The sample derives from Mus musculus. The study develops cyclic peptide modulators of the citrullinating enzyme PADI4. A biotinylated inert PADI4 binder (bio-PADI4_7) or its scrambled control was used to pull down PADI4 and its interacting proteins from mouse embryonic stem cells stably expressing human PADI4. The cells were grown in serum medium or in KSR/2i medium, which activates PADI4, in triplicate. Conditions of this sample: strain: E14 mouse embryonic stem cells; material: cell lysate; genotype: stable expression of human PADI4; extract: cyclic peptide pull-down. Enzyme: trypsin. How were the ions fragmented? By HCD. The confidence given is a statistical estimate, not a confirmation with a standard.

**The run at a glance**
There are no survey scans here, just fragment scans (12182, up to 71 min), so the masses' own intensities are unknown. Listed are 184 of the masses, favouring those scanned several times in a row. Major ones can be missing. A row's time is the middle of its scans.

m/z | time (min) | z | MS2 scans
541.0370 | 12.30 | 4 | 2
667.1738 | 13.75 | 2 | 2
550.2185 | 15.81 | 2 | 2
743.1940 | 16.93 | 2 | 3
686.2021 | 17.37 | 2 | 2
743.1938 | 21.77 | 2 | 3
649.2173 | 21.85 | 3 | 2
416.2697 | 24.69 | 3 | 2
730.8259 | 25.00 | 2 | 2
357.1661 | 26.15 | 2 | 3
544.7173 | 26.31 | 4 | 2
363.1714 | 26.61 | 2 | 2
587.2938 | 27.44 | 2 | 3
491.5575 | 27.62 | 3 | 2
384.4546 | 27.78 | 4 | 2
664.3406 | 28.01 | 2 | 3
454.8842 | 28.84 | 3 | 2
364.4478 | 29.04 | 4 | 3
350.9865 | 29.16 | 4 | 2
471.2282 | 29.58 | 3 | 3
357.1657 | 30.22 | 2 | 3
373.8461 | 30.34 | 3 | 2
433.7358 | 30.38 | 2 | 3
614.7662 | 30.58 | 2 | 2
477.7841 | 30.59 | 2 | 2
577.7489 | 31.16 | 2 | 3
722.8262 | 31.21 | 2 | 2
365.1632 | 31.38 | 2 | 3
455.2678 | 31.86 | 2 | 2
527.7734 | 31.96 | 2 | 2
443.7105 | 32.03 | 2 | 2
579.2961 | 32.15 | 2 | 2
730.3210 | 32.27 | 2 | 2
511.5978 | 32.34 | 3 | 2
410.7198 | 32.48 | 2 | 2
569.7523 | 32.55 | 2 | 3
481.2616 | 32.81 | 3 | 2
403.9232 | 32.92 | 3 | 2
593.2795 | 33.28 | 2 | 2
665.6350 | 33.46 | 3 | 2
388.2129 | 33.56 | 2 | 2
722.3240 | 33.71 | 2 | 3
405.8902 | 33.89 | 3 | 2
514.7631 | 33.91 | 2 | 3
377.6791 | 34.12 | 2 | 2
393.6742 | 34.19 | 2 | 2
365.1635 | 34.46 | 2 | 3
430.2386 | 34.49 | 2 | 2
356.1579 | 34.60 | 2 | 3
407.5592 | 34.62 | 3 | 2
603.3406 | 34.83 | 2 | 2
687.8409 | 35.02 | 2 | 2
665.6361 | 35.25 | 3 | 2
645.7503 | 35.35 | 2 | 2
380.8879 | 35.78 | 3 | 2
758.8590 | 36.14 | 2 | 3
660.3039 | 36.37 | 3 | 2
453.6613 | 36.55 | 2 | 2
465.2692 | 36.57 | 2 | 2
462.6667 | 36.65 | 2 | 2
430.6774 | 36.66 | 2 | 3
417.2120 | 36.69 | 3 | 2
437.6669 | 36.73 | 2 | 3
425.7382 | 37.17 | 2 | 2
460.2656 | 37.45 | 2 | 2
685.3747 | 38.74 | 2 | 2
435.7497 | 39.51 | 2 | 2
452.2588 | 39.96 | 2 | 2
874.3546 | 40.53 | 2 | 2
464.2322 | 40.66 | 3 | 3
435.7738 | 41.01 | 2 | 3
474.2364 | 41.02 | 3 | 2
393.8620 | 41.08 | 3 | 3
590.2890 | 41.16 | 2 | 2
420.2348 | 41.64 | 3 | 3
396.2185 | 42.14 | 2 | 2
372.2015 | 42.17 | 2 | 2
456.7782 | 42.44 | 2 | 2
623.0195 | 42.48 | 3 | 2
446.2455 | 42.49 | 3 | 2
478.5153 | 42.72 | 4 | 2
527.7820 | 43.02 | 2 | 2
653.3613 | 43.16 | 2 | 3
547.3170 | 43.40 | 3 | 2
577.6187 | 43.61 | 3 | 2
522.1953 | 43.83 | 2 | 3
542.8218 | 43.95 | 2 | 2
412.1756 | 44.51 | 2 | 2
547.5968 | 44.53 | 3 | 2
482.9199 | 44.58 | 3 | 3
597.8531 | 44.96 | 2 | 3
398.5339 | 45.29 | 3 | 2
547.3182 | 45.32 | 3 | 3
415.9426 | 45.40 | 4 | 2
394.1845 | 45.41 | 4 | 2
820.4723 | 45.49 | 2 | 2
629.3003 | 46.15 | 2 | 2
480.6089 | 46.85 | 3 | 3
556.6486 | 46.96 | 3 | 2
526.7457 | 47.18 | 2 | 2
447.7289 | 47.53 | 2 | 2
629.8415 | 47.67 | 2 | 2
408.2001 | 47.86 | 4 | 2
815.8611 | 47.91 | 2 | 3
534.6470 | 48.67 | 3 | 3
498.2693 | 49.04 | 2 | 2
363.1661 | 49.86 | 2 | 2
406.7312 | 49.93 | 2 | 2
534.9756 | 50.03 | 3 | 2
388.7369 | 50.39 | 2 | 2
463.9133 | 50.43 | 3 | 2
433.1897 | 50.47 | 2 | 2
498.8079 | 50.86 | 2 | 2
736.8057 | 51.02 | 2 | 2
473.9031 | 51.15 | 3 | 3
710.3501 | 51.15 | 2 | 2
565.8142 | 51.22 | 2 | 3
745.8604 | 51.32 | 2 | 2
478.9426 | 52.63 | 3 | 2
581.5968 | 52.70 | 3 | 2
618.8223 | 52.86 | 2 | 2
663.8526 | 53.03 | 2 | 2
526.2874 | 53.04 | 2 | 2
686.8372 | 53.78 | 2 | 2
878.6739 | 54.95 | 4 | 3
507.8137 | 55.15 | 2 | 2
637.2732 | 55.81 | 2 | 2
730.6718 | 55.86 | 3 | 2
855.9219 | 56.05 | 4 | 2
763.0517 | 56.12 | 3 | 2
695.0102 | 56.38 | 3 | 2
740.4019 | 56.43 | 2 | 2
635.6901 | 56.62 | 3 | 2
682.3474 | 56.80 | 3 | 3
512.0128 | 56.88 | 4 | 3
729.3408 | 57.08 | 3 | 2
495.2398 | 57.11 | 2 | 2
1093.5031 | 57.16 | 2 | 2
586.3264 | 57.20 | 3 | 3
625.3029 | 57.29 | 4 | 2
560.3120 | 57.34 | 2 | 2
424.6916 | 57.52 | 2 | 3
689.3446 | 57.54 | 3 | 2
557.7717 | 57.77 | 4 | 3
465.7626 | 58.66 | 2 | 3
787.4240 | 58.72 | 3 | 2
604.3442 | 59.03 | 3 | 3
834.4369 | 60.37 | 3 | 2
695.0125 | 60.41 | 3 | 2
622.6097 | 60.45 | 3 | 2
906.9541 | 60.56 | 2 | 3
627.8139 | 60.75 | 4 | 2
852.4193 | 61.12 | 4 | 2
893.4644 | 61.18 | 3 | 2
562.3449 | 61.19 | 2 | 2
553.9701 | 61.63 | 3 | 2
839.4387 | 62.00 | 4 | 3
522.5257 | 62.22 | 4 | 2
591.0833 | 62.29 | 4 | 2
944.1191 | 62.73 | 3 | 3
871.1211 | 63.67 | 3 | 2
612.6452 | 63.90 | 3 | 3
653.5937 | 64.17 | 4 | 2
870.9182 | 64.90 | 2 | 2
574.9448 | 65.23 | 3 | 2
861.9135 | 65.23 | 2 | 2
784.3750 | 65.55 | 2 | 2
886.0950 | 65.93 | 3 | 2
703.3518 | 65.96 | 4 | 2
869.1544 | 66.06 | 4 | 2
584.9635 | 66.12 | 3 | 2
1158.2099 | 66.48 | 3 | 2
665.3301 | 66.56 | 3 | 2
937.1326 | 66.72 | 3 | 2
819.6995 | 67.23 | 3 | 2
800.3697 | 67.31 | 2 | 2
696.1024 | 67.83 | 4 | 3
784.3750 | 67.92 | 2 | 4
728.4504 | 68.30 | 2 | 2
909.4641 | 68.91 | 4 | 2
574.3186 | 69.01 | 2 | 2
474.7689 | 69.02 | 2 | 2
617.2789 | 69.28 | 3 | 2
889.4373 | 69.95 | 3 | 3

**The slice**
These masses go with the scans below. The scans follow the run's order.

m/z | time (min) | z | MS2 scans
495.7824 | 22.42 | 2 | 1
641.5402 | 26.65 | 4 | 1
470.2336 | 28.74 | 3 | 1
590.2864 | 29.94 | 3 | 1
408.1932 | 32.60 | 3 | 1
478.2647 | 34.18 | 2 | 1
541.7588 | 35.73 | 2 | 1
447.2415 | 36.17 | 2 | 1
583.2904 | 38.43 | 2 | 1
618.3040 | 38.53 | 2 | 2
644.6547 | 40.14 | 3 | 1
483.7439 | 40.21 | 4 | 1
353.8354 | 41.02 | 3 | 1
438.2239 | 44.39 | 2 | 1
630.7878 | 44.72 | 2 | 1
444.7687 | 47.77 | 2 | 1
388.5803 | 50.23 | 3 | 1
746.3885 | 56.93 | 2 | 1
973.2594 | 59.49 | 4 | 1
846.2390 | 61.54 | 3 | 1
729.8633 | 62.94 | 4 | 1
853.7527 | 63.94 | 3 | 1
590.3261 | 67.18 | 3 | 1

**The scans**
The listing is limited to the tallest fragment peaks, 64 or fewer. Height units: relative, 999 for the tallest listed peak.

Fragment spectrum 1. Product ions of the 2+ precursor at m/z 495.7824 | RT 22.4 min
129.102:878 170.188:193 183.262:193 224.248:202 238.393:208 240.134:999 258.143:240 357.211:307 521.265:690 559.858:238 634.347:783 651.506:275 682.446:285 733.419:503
Sequence: KEVLNM(ox)LK (confidence 85%)
Ions assigned: {"b2-18": 240.13, "y1-18": 129.10, "y5": 634.35, "y4": 521.27, "y6": 733.42, "b3": 357.21, "b2": 258.14}

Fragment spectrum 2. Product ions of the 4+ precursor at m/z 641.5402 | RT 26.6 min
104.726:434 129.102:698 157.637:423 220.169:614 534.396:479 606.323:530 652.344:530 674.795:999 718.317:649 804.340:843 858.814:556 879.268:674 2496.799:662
Sequence: KPKEESEEGNSAESAAEERDQDK (confidence 60%)
Ions assigned: {"y12^2": 674.80, "y1-18": 129.10, "y13^2": 718.32}

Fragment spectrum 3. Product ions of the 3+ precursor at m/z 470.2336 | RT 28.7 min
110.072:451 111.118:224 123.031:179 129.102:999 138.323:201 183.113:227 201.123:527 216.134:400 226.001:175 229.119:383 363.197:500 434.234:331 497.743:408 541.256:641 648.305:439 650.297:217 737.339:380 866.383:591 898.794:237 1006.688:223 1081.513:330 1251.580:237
Sequence: LDVSKEDSTASTR (confidence 99%)
Ions assigned: {"y10^2": 541.26, "y8": 866.38, "a2": 201.12, "y3": 363.20, "y12^2": 648.31, "y9^2": 497.74, "int. SK": 216.13, "b2": 229.12, "y7": 737.34, "y4": 434.23, "y10": 1081.51}

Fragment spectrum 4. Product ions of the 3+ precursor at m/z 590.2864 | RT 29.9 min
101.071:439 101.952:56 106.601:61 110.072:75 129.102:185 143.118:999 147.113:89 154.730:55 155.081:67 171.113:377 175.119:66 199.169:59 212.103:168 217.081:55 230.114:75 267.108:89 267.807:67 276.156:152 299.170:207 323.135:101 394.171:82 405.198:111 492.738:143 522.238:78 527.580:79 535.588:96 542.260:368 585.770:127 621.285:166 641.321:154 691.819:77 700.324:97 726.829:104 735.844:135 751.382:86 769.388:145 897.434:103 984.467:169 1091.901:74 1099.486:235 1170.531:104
Sequence: GLQAGTAADSQQVHEEK (confidence 99%)
Ions assigned: {"a2": 143.12, "imm(Q)": 101.07, "b2": 171.11, "y4": 542.26, "y9": 1099.49, "b3": 299.17, "y1-18": 129.10, "y8": 984.47, "int. AGT-18": 212.10, "y11^2": 621.29, "y5": 641.32, "y2": 276.16, "y6": 769.39, "y8^2": 492.74, "y14^2": 735.84, "y10^2": 585.77, "y3": 405.20, "y10": 1170.53, "y14-18^2": 726.83, "y7": 897.43, "y13^2": 700.32, "int. HE": 267.11, "y1": 147.11, "y6-18": 751.38, "y13-17^2": 691.82, "int. AGT": 230.11, "imm(H)": 110.07}

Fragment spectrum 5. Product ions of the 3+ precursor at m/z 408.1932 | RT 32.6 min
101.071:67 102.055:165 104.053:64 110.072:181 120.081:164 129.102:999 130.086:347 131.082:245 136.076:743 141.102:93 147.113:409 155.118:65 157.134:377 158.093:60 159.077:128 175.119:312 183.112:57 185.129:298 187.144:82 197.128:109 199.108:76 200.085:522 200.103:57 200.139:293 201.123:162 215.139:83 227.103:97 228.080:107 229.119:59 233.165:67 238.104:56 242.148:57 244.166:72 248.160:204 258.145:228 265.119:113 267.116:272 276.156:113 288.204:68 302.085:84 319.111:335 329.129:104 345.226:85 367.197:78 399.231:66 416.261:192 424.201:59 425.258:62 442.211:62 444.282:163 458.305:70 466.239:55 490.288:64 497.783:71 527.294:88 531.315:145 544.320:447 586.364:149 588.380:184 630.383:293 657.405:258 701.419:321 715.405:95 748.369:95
Sequence: KC(cam)ETC(cam)QAVAR (confidence 90%)
Ions assigned: {"y5": 544.32, "y1": 175.12, "y4": 416.26, "imm(E)": 102.06, "y5-17": 527.29, "y3": 345.23, "imm(Q)": 101.07, "y4-17": 399.23, "y1-17": 158.09}

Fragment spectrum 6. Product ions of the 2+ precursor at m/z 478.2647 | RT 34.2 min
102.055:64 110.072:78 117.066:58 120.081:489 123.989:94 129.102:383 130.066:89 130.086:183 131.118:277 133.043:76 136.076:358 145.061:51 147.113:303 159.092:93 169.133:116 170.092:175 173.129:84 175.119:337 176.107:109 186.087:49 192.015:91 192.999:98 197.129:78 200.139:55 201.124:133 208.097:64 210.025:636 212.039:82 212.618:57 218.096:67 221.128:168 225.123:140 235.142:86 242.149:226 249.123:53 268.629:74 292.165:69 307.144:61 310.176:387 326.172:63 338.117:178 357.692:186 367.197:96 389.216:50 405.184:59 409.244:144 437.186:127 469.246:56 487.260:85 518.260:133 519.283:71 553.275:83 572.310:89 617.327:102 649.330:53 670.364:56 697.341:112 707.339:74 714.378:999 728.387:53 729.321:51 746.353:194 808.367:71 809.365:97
Sequence: IQPVEVDR (confidence 98%)
Ions assigned: {"y6": 714.38, "y1": 175.12, "b2": 242.15, "y6^2": 357.69, "b2-17": 225.12, "y4": 518.26, "y6-17": 697.34, "y5": 617.33, "imm(E)": 102.06, "int. PVE": 326.17, "y3": 389.22}

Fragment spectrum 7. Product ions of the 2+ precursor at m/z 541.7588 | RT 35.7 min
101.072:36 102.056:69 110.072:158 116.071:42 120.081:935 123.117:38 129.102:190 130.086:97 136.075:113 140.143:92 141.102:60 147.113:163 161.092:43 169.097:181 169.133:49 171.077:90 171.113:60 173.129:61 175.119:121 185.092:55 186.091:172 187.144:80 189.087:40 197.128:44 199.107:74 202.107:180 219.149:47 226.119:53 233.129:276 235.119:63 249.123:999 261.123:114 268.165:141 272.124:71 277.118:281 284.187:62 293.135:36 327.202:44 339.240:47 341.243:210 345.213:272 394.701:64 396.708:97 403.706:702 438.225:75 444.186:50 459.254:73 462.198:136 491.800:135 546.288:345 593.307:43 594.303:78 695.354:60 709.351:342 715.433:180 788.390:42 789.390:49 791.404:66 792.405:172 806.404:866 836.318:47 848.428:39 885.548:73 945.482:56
Sequence: FEPYSNPTK (confidence 99%)
Ions assigned: {"a2": 249.12, "imm(F)": 120.08, "y7": 806.40, "y7^2": 403.71, "y5": 546.29, "y6": 709.35, "b2": 277.12, "int. PY-28": 233.13, "y3": 345.21, "y1-18": 129.10, "y1": 147.11, "int. PYSN": 462.20, "int. PY": 261.12, "imm(Y)": 136.08, "y1-17": 130.09, "int. PT": 199.11, "y4": 459.25, "imm(E)": 102.06, "y7-18^2": 394.70, "int. PT-28": 171.11, "y3-18": 327.20, "y7-18": 788.39}

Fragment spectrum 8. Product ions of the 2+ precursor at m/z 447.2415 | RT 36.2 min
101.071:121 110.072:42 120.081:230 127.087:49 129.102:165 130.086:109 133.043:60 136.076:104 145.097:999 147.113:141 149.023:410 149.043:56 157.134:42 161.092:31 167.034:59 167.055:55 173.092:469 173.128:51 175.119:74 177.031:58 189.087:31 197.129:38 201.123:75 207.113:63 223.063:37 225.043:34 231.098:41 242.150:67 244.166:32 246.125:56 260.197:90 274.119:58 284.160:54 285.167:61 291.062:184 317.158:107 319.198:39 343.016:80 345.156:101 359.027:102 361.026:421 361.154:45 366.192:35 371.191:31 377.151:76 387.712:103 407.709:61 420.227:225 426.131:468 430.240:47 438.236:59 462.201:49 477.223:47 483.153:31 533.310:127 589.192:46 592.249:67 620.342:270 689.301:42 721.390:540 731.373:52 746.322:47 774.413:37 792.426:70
Sequence: TATSLC(cam)LK (confidence 99%)
Ions assigned: {"a2": 145.10, "y6": 721.39, "b2": 173.09, "y5": 620.34, "y3": 420.23, "y1-18": 129.10, "y1": 147.11, "y4": 533.31, "y1-17": 130.09, "y7-18^2": 387.71, "y2": 260.20, "int. SL": 201.12, "y7": 792.43, "imm(C(cam))": 133.04, "precursor-18^2": 438.24, "int. SL-28": 173.13, "int. TSLC(cam)": 462.20, "int. SLC(cam)": 361.15, "y7-18": 774.41, "int. TS": 189.09, "int. TS-28": 161.09}

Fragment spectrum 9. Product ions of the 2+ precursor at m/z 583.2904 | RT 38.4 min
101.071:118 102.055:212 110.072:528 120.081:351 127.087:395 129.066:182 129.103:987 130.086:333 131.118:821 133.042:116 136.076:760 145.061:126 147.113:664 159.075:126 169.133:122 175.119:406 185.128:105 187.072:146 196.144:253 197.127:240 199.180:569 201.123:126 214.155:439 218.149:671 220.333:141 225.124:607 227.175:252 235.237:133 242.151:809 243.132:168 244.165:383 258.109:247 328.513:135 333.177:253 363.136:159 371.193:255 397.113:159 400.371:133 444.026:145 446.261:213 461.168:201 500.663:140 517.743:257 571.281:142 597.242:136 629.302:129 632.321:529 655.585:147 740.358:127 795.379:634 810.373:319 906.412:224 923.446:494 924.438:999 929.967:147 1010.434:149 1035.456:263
Sequence: IQEYGELDAK (confidence 99%)
Ions assigned: {"y8": 924.44, "y1-18": 129.10, "b2": 242.15, "imm(Y)": 136.08, "y2": 218.15, "y1": 147.11, "y7": 795.38, "b2-17": 225.12, "y6": 632.32, "a2": 214.16, "y1-17": 130.09, "y9-17": 1035.46, "y9-18^2": 517.74, "b3": 371.19, "y3": 333.18, "int. QE": 258.11, "y8-18": 906.41, "y4": 446.26, "imm(E)": 102.06, "int. EL": 243.13, "int. GE": 187.07, "int. GE-28": 159.08, "y2-17": 201.12, "imm(Q)": 101.07}

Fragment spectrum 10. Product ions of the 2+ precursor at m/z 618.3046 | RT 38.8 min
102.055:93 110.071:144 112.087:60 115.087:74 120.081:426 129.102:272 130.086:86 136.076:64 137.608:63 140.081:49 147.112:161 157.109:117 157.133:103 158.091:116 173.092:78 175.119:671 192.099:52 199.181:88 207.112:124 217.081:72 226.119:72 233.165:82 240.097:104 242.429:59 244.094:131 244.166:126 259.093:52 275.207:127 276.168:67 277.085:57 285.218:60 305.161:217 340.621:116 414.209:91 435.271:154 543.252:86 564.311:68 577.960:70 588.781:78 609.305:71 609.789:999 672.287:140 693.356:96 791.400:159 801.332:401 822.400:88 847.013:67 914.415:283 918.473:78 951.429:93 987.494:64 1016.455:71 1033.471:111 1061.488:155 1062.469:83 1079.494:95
Sequence: RQEEEELFR (confidence 99%)
Ions assigned: {"precursor-17^2": 609.79, "y1": 175.12, "imm(F)": 120.08, "b6": 801.33, "b7": 914.42, "y2-17": 305.16, "b8": 1061.49, "y3": 435.27, "b5": 672.29, "y1-18": 157.11, "y1-17": 158.09, "y5": 693.36, "y8": 1079.49, "imm(E)": 102.06, "y7": 951.43, "b3": 414.21, "y6": 822.40, "b4": 543.25, "y8-17": 1062.47, "precursor-18^2": 609.31, "y4": 564.31, "imm(R-17)": 112.09, "int. EE": 259.09}

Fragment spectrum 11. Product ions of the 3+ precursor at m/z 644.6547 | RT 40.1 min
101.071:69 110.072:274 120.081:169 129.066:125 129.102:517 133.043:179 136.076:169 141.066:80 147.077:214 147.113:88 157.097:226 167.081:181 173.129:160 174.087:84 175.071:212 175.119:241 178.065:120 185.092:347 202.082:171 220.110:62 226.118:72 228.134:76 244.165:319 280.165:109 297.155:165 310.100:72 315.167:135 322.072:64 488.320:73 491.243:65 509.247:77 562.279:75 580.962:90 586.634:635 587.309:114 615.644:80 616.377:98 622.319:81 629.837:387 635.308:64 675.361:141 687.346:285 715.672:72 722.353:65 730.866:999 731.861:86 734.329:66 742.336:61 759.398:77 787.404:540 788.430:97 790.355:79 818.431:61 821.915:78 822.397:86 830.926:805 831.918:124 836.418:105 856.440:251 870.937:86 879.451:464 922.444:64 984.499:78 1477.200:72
Sequence: SSPSLSDSYSHLSGRPVR (confidence 90%)
Ions assigned: {"y13^2": 730.87, "y15^2": 830.93, "y16^3": 586.63, "y14^2": 787.40, "y16^2": 879.45, "y11^2": 629.84, "int. SP": 185.09, "y12^2": 687.35, "imm(H)": 110.07, "y1": 175.12, "int. SP-28": 157.10, "a2": 147.08, "b2": 175.07, "int. SP-18": 167.08, "imm(Y)": 136.08, "y16-17^2": 870.94, "y17^3": 615.64, "y15-18^2": 821.92, "y13-17^2": 722.35}

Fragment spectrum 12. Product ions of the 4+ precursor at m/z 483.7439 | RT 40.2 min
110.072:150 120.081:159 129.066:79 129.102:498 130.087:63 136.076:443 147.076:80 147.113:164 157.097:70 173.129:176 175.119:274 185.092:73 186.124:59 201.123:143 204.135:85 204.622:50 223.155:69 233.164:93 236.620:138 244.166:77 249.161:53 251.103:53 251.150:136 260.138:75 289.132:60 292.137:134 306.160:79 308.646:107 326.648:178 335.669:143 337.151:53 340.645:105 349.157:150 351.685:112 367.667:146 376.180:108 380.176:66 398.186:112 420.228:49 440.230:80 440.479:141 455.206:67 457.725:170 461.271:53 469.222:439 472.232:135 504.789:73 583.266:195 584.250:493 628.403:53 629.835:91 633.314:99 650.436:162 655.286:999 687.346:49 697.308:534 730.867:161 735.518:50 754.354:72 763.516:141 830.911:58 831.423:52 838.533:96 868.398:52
Same neutral mass as scan 11, at another charge and at about the same time. Shared peaks include that scan's y1, y11^2, y12^2, y13^2 and y15^2.
Sequence: SSPSLSDSYSHLSGRPVR (confidence 90%)
Ions assigned: {"imm(Y)": 136.08, "y1": 175.12, "y13^2": 730.87, "imm(H)": 110.07, "y16^4 iso1": 440.48, "b5": 472.23, "y11^2": 629.84, "a2": 147.08, "y16^4": 440.23, "y9^2": 504.79, "y3^2": 186.12, "y15^2": 830.91, "y8^2": 461.27, "y11^3": 420.23, "y12^2": 687.35}
Probably mixed in: HIM(ox)GQNVADYMR/3 at m/z 484.22, with b2 251.15, y2 306.16, b3 398.19, b4 455.21, y3 469.22, b5 583.27, y4 584.25, y5 655.29, b6 697.31, y6 754.35, y7 868.40

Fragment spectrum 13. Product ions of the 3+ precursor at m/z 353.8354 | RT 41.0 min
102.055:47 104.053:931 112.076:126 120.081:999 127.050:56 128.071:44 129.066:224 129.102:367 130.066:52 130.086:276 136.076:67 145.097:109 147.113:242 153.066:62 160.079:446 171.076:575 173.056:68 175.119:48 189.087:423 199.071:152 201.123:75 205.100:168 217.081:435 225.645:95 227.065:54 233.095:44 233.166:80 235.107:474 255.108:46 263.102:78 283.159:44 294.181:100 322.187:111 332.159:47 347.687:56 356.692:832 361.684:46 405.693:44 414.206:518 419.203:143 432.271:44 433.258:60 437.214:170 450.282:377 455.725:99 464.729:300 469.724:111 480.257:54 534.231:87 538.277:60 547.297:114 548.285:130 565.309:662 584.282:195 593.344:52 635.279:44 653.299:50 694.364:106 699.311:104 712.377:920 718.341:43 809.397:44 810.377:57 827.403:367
Sequence: MTDFDRFK (confidence 99%)
Ions assigned: {"imm(F)": 120.08, "imm(M)": 104.05, "y5": 712.38, "y5^2": 356.69, "y4": 565.31, "y6^2": 414.21, "int. DF-28": 235.11, "int. TD": 217.08, "int. TD-28": 189.09, "y3": 450.28, "y1-18": 129.10, "y6": 827.40, "y7^2": 464.73, "y1-17": 130.09, "y1": 147.11, "a2": 205.10, "int. TD-18": 199.07, "int. FDR": 419.20, "y4-17": 548.29, "y4-18": 547.30, "y5-18": 694.36, "y2": 294.18, "y7-18^2": 455.73, "y3^2": 225.65, "int. DFDR": 534.23, "int. DF": 263.10, "y3-17": 433.26, "y6-17": 810.38, "y5-18^2": 347.69, "y6-17^2": 405.69, "b2": 233.10, "y4^2": 283.16, "y3-18": 432.27, "y6-18": 809.40}

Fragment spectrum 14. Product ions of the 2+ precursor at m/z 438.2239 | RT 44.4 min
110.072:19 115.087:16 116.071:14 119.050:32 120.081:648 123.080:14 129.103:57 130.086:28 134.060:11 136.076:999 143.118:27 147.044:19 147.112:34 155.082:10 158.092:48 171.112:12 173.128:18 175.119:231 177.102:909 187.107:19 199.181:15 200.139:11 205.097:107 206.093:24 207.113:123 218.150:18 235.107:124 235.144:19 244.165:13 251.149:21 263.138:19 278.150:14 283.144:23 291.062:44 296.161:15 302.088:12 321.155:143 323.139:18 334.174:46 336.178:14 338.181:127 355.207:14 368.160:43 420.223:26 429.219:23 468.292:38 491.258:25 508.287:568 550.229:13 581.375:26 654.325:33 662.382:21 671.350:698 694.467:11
Sequence: GFYAVYR (confidence 95%)
Ions assigned: {"imm(Y)": 136.08, "a2": 177.10, "y5": 671.35, "imm(F)": 120.08, "y4": 508.29, "y1": 175.12, "y2-17": 321.16, "y2": 338.18, "int. YA": 235.11, "int. YA-28": 207.11, "b2": 205.10, "y1-17": 158.09, "int. YAV": 334.17, "b3": 368.16, "y5-17": 654.33, "int. AV-28": 143.12, "y3-17": 420.22, "y4-17": 491.26, "precursor-18^2": 429.22, "int. VY-28": 235.14, "int. VY": 263.14, "y5^2": 336.18, "int. AV": 171.11}

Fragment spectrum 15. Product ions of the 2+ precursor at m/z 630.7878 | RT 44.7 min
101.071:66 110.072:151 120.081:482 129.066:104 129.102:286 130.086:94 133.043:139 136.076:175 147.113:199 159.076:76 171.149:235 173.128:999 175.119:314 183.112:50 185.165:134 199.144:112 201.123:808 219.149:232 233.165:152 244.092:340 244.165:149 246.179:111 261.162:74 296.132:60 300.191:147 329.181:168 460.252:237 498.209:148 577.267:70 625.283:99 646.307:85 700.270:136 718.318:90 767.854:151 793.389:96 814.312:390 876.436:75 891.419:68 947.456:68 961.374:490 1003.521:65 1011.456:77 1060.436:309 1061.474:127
Sequence: SIVFNSDYC(cam)R (confidence 99%)
Ions assigned: {"a2": 173.13, "b2": 201.12, "y7": 961.37, "imm(F)": 120.08, "y6": 814.31, "y1": 175.12, "y8": 1060.44, "imm(Y)": 136.08, "y3": 498.21, "b3": 300.19, "imm(C(cam))": 133.04, "y5": 700.27, "b2-18": 183.11}

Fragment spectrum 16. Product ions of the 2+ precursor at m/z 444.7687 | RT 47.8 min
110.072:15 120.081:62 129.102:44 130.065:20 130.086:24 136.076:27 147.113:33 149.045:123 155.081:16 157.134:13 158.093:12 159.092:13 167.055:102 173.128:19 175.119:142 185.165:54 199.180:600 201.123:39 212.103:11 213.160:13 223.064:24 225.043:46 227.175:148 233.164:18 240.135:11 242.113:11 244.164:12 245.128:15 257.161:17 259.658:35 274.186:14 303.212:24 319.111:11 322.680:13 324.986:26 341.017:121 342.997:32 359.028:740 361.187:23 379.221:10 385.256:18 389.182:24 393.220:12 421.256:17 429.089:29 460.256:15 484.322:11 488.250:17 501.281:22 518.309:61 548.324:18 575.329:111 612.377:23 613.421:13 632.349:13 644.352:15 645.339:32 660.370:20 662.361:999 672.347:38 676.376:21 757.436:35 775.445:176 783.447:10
Sequence: ILSGPFVR (confidence 99%)
Ions assigned: {"y6": 662.36, "a2": 199.18, "y7": 775.45, "b2": 227.18, "y1": 175.12, "y5": 575.33, "imm(F)": 120.08, "y4": 518.31, "int. LS": 201.12, "y4^2": 259.66, "y7-18": 757.44, "y6-17": 645.34, "int. SGPF": 389.18, "y4-17": 501.28, "int. LS-28": 173.13, "y3": 421.26, "y2-17": 257.16, "int. GP": 155.08, "int. PF": 245.13, "y6-18": 644.35, "y2": 274.19, "y6-18^2": 322.68, "y1-17": 158.09, "int. SGP": 242.11, "y7-18^2": 379.22}

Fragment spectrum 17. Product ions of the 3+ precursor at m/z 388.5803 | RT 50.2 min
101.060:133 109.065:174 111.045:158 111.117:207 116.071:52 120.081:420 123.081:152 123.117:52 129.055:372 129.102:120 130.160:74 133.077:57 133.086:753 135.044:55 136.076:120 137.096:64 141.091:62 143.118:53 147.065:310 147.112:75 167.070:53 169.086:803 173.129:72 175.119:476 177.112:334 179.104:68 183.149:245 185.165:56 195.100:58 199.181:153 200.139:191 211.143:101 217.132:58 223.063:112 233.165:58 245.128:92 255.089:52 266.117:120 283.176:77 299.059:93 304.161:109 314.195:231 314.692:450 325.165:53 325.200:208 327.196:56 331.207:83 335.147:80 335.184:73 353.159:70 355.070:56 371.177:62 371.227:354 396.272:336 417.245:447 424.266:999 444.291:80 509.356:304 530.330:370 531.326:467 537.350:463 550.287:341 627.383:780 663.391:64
Sequence: RPAVLPLLER (confidence 99%)
Ions assigned: {"b4": 424.27, "y5": 627.38, "y1": 175.12, "b5": 537.35, "y3": 417.25, "y4": 530.33, "a4": 396.27, "a5": 509.36, "y5^2": 314.20, "b3": 325.20, "y2": 304.16}

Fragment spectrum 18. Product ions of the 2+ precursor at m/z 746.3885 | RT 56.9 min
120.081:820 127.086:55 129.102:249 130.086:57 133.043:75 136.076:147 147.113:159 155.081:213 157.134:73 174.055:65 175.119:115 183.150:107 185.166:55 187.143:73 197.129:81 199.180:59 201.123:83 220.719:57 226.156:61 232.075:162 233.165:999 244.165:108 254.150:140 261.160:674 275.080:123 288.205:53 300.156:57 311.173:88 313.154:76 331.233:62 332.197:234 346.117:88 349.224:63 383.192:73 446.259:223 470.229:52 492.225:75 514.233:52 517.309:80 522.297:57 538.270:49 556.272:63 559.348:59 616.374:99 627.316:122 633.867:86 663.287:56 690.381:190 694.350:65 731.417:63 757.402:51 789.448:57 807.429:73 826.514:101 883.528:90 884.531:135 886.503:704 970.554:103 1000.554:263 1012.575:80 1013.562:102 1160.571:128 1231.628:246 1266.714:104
Sequence: FLAC(cam)NPVMIDAIK (confidence 99%)
Ions assigned: {"a2": 233.17, "imm(F)": 120.08, "y8": 886.50, "b2": 261.16, "y9": 1000.55, "y1-18": 129.10, "y11": 1231.63, "b3": 332.20, "y4": 446.26, "y6": 690.38, "int. AC(cam)": 232.08, "y1": 147.11, "y10": 1160.57, "int. C(cam)N": 275.08, "int. PVMIDA": 627.32, "int. AC(cam)N": 346.12, "int. NPV": 311.17, "int. PV": 197.13, "b4": 492.23, "imm(C(cam))": 133.04, "y3": 331.23, "y5": 559.35, "int. IDA": 300.16, "y1-17": 130.09, "y7": 789.45}

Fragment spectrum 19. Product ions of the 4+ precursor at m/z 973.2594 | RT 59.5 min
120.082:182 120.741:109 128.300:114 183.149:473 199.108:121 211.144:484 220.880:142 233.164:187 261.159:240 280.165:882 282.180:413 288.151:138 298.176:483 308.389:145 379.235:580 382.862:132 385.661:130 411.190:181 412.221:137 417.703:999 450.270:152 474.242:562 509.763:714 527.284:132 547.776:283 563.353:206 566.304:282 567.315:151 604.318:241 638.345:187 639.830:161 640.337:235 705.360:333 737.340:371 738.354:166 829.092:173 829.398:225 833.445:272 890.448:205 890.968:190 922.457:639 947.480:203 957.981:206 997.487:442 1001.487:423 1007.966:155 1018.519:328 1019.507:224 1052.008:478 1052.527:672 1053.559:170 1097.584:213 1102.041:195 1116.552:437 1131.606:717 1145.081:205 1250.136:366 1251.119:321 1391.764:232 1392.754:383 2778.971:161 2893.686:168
Sequence: IFPPESSAPAPLALPLSVTSAPTAVNSSAPADKPLSNM(ox)K (confidence 90%)
Ions assigned: {"y18^2": 922.46, "y21^2": 1052.01, "b10": 997.49, "y10": 1116.55, "y20^2": 1001.49, "int. APL": 282.18, "y25^2": 1250.14, "y6": 705.36, "b5-18": 566.30, "y7": 833.45, "b2": 261.16, "b14": 1391.76, "b8": 829.40, "y9": 1019.51, "y19^2": 957.98, "int. PAPLAL": 563.35, "y23^2": 1145.08, "a2": 233.16, "imm(F)": 120.08, "y14^2": 738.35, "int. PAPLA": 450.27, "int. SVT": 288.15}

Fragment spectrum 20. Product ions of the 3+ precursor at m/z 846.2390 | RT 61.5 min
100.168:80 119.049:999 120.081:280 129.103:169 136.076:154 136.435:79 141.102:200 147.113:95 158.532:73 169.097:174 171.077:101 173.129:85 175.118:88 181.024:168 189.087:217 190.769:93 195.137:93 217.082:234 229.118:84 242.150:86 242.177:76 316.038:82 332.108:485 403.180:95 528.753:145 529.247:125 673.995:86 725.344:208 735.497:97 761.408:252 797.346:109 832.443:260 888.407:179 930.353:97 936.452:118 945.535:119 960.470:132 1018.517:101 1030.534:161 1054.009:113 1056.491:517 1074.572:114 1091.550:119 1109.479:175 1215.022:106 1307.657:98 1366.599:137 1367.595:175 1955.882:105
Sequence: unknown

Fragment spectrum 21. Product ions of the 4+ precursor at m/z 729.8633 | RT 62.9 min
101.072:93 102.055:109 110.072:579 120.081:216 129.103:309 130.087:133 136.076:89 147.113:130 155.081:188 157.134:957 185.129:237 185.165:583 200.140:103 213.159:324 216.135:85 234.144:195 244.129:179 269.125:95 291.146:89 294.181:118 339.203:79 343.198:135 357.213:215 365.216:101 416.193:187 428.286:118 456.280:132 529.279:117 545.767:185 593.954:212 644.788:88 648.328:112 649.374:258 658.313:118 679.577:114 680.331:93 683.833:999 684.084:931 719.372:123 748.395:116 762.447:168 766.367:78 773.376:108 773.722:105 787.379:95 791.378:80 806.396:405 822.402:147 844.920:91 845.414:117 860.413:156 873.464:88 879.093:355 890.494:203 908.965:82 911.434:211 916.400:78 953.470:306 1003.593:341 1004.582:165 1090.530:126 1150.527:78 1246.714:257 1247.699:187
Sequence: ALPGGGFIEEEKDELLQHFSATNQASK (confidence 90%)
Ions assigned: {"y25^4": 683.83, "a2": 157.13, "y25^4 iso1": 684.08, "imm(H)": 110.07, "y8": 806.40, "y24^3": 879.09, "y1-18": 129.10, "y9": 953.47, "b2": 185.13, "imm(F)": 120.08, "y2": 234.14, "int. PGGGF": 416.19, "y10^2": 545.77, "y1-17": 130.09, "y1": 147.11, "y10": 1090.53, "y7": 719.37, "y15^2 iso1": 845.41, "y5-18": 529.28, "y6": 648.33, "imm(E)": 102.06, "int. PGGG": 269.13, "imm(Q)": 101.07, "y15^2": 844.92, "y2-18": 216.14, "y16^2": 908.97, "b4": 339.20}

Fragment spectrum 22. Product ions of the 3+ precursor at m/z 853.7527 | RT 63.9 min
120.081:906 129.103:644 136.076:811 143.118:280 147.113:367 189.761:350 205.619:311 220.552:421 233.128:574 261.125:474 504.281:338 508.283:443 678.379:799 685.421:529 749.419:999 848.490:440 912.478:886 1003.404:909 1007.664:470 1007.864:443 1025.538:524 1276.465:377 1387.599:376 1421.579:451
Sequence: AVDGM(ox)QQEGAPYTGILYAGIM(ox)LTK (confidence 90%)
Ions assigned: {"y7": 749.42, "b10": 1003.40, "y8": 912.48, "imm(Y)": 136.08, "y6": 678.38, "y1-18": 129.10, "int. IM(ox)-28": 233.13, "y7-64": 685.42, "int. IM(ox)": 261.13, "b14": 1421.58, "y4": 508.28, "y1": 147.11, "y9-18^2": 504.28, "a2": 143.12}

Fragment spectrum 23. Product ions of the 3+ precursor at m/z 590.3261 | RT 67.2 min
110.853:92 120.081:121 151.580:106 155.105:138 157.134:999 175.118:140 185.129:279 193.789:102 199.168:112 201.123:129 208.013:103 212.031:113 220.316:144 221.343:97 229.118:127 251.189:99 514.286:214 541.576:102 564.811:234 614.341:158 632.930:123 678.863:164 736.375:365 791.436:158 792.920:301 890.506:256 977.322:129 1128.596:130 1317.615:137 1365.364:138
Sequence: AILDEVTHVQDLFLR (confidence 99%)
Ions assigned: {"a2": 157.13, "y12^2": 736.38, "y13^2": 792.92, "b2": 185.13, "y7": 890.51, "y9^2": 564.81, "y8^2": 514.29, "y11^2": 678.86, "y10^2": 614.34, "y6": 791.44, "y1": 175.12, "y9": 1128.60, "int. VT": 201.12, "int. LD": 229.12, "imm(F)": 120.08}

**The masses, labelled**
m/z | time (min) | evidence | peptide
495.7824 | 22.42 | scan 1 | KEVLNM(ox)LK
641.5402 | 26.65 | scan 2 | KPKEESEEGNSAESAAEERDQDK (uncertain)
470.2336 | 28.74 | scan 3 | LDVSKEDSTASTR
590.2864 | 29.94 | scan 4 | GLQAGTAADSQQVHEEK
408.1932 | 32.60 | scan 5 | KC(cam)ETC(cam)QAVAR
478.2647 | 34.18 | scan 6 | IQPVEVDR
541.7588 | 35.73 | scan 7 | FEPYSNPTK
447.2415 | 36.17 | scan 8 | TATSLC(cam)LK
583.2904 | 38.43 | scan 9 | IQEYGELDAK
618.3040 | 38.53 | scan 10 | RQEEEELFR
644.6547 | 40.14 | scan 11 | SSPSLSDSYSHLSGRPVR
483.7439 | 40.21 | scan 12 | SSPSLSDSYSHLSGRPVR
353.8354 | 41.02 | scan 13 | MTDFDRFK
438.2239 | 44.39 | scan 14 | GFYAVYR
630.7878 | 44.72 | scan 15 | SIVFNSDYC(cam)R
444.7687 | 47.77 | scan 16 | ILSGPFVR
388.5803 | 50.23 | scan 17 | RPAVLPLLER
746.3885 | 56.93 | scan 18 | FLAC(cam)NPVMIDAIK
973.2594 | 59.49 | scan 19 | IFPPESSAPAPLALPLSVTSAPTAVNSSAPADKPLSNM(ox)K
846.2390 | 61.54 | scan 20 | no label
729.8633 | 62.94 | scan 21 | ALPGGGFIEEEKDELLQHFSATNQASK
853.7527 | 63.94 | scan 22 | AVDGM(ox)QQEGAPYTGILYAGIM(ox)LTK
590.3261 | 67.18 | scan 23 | AILDEVTHVQDLFLR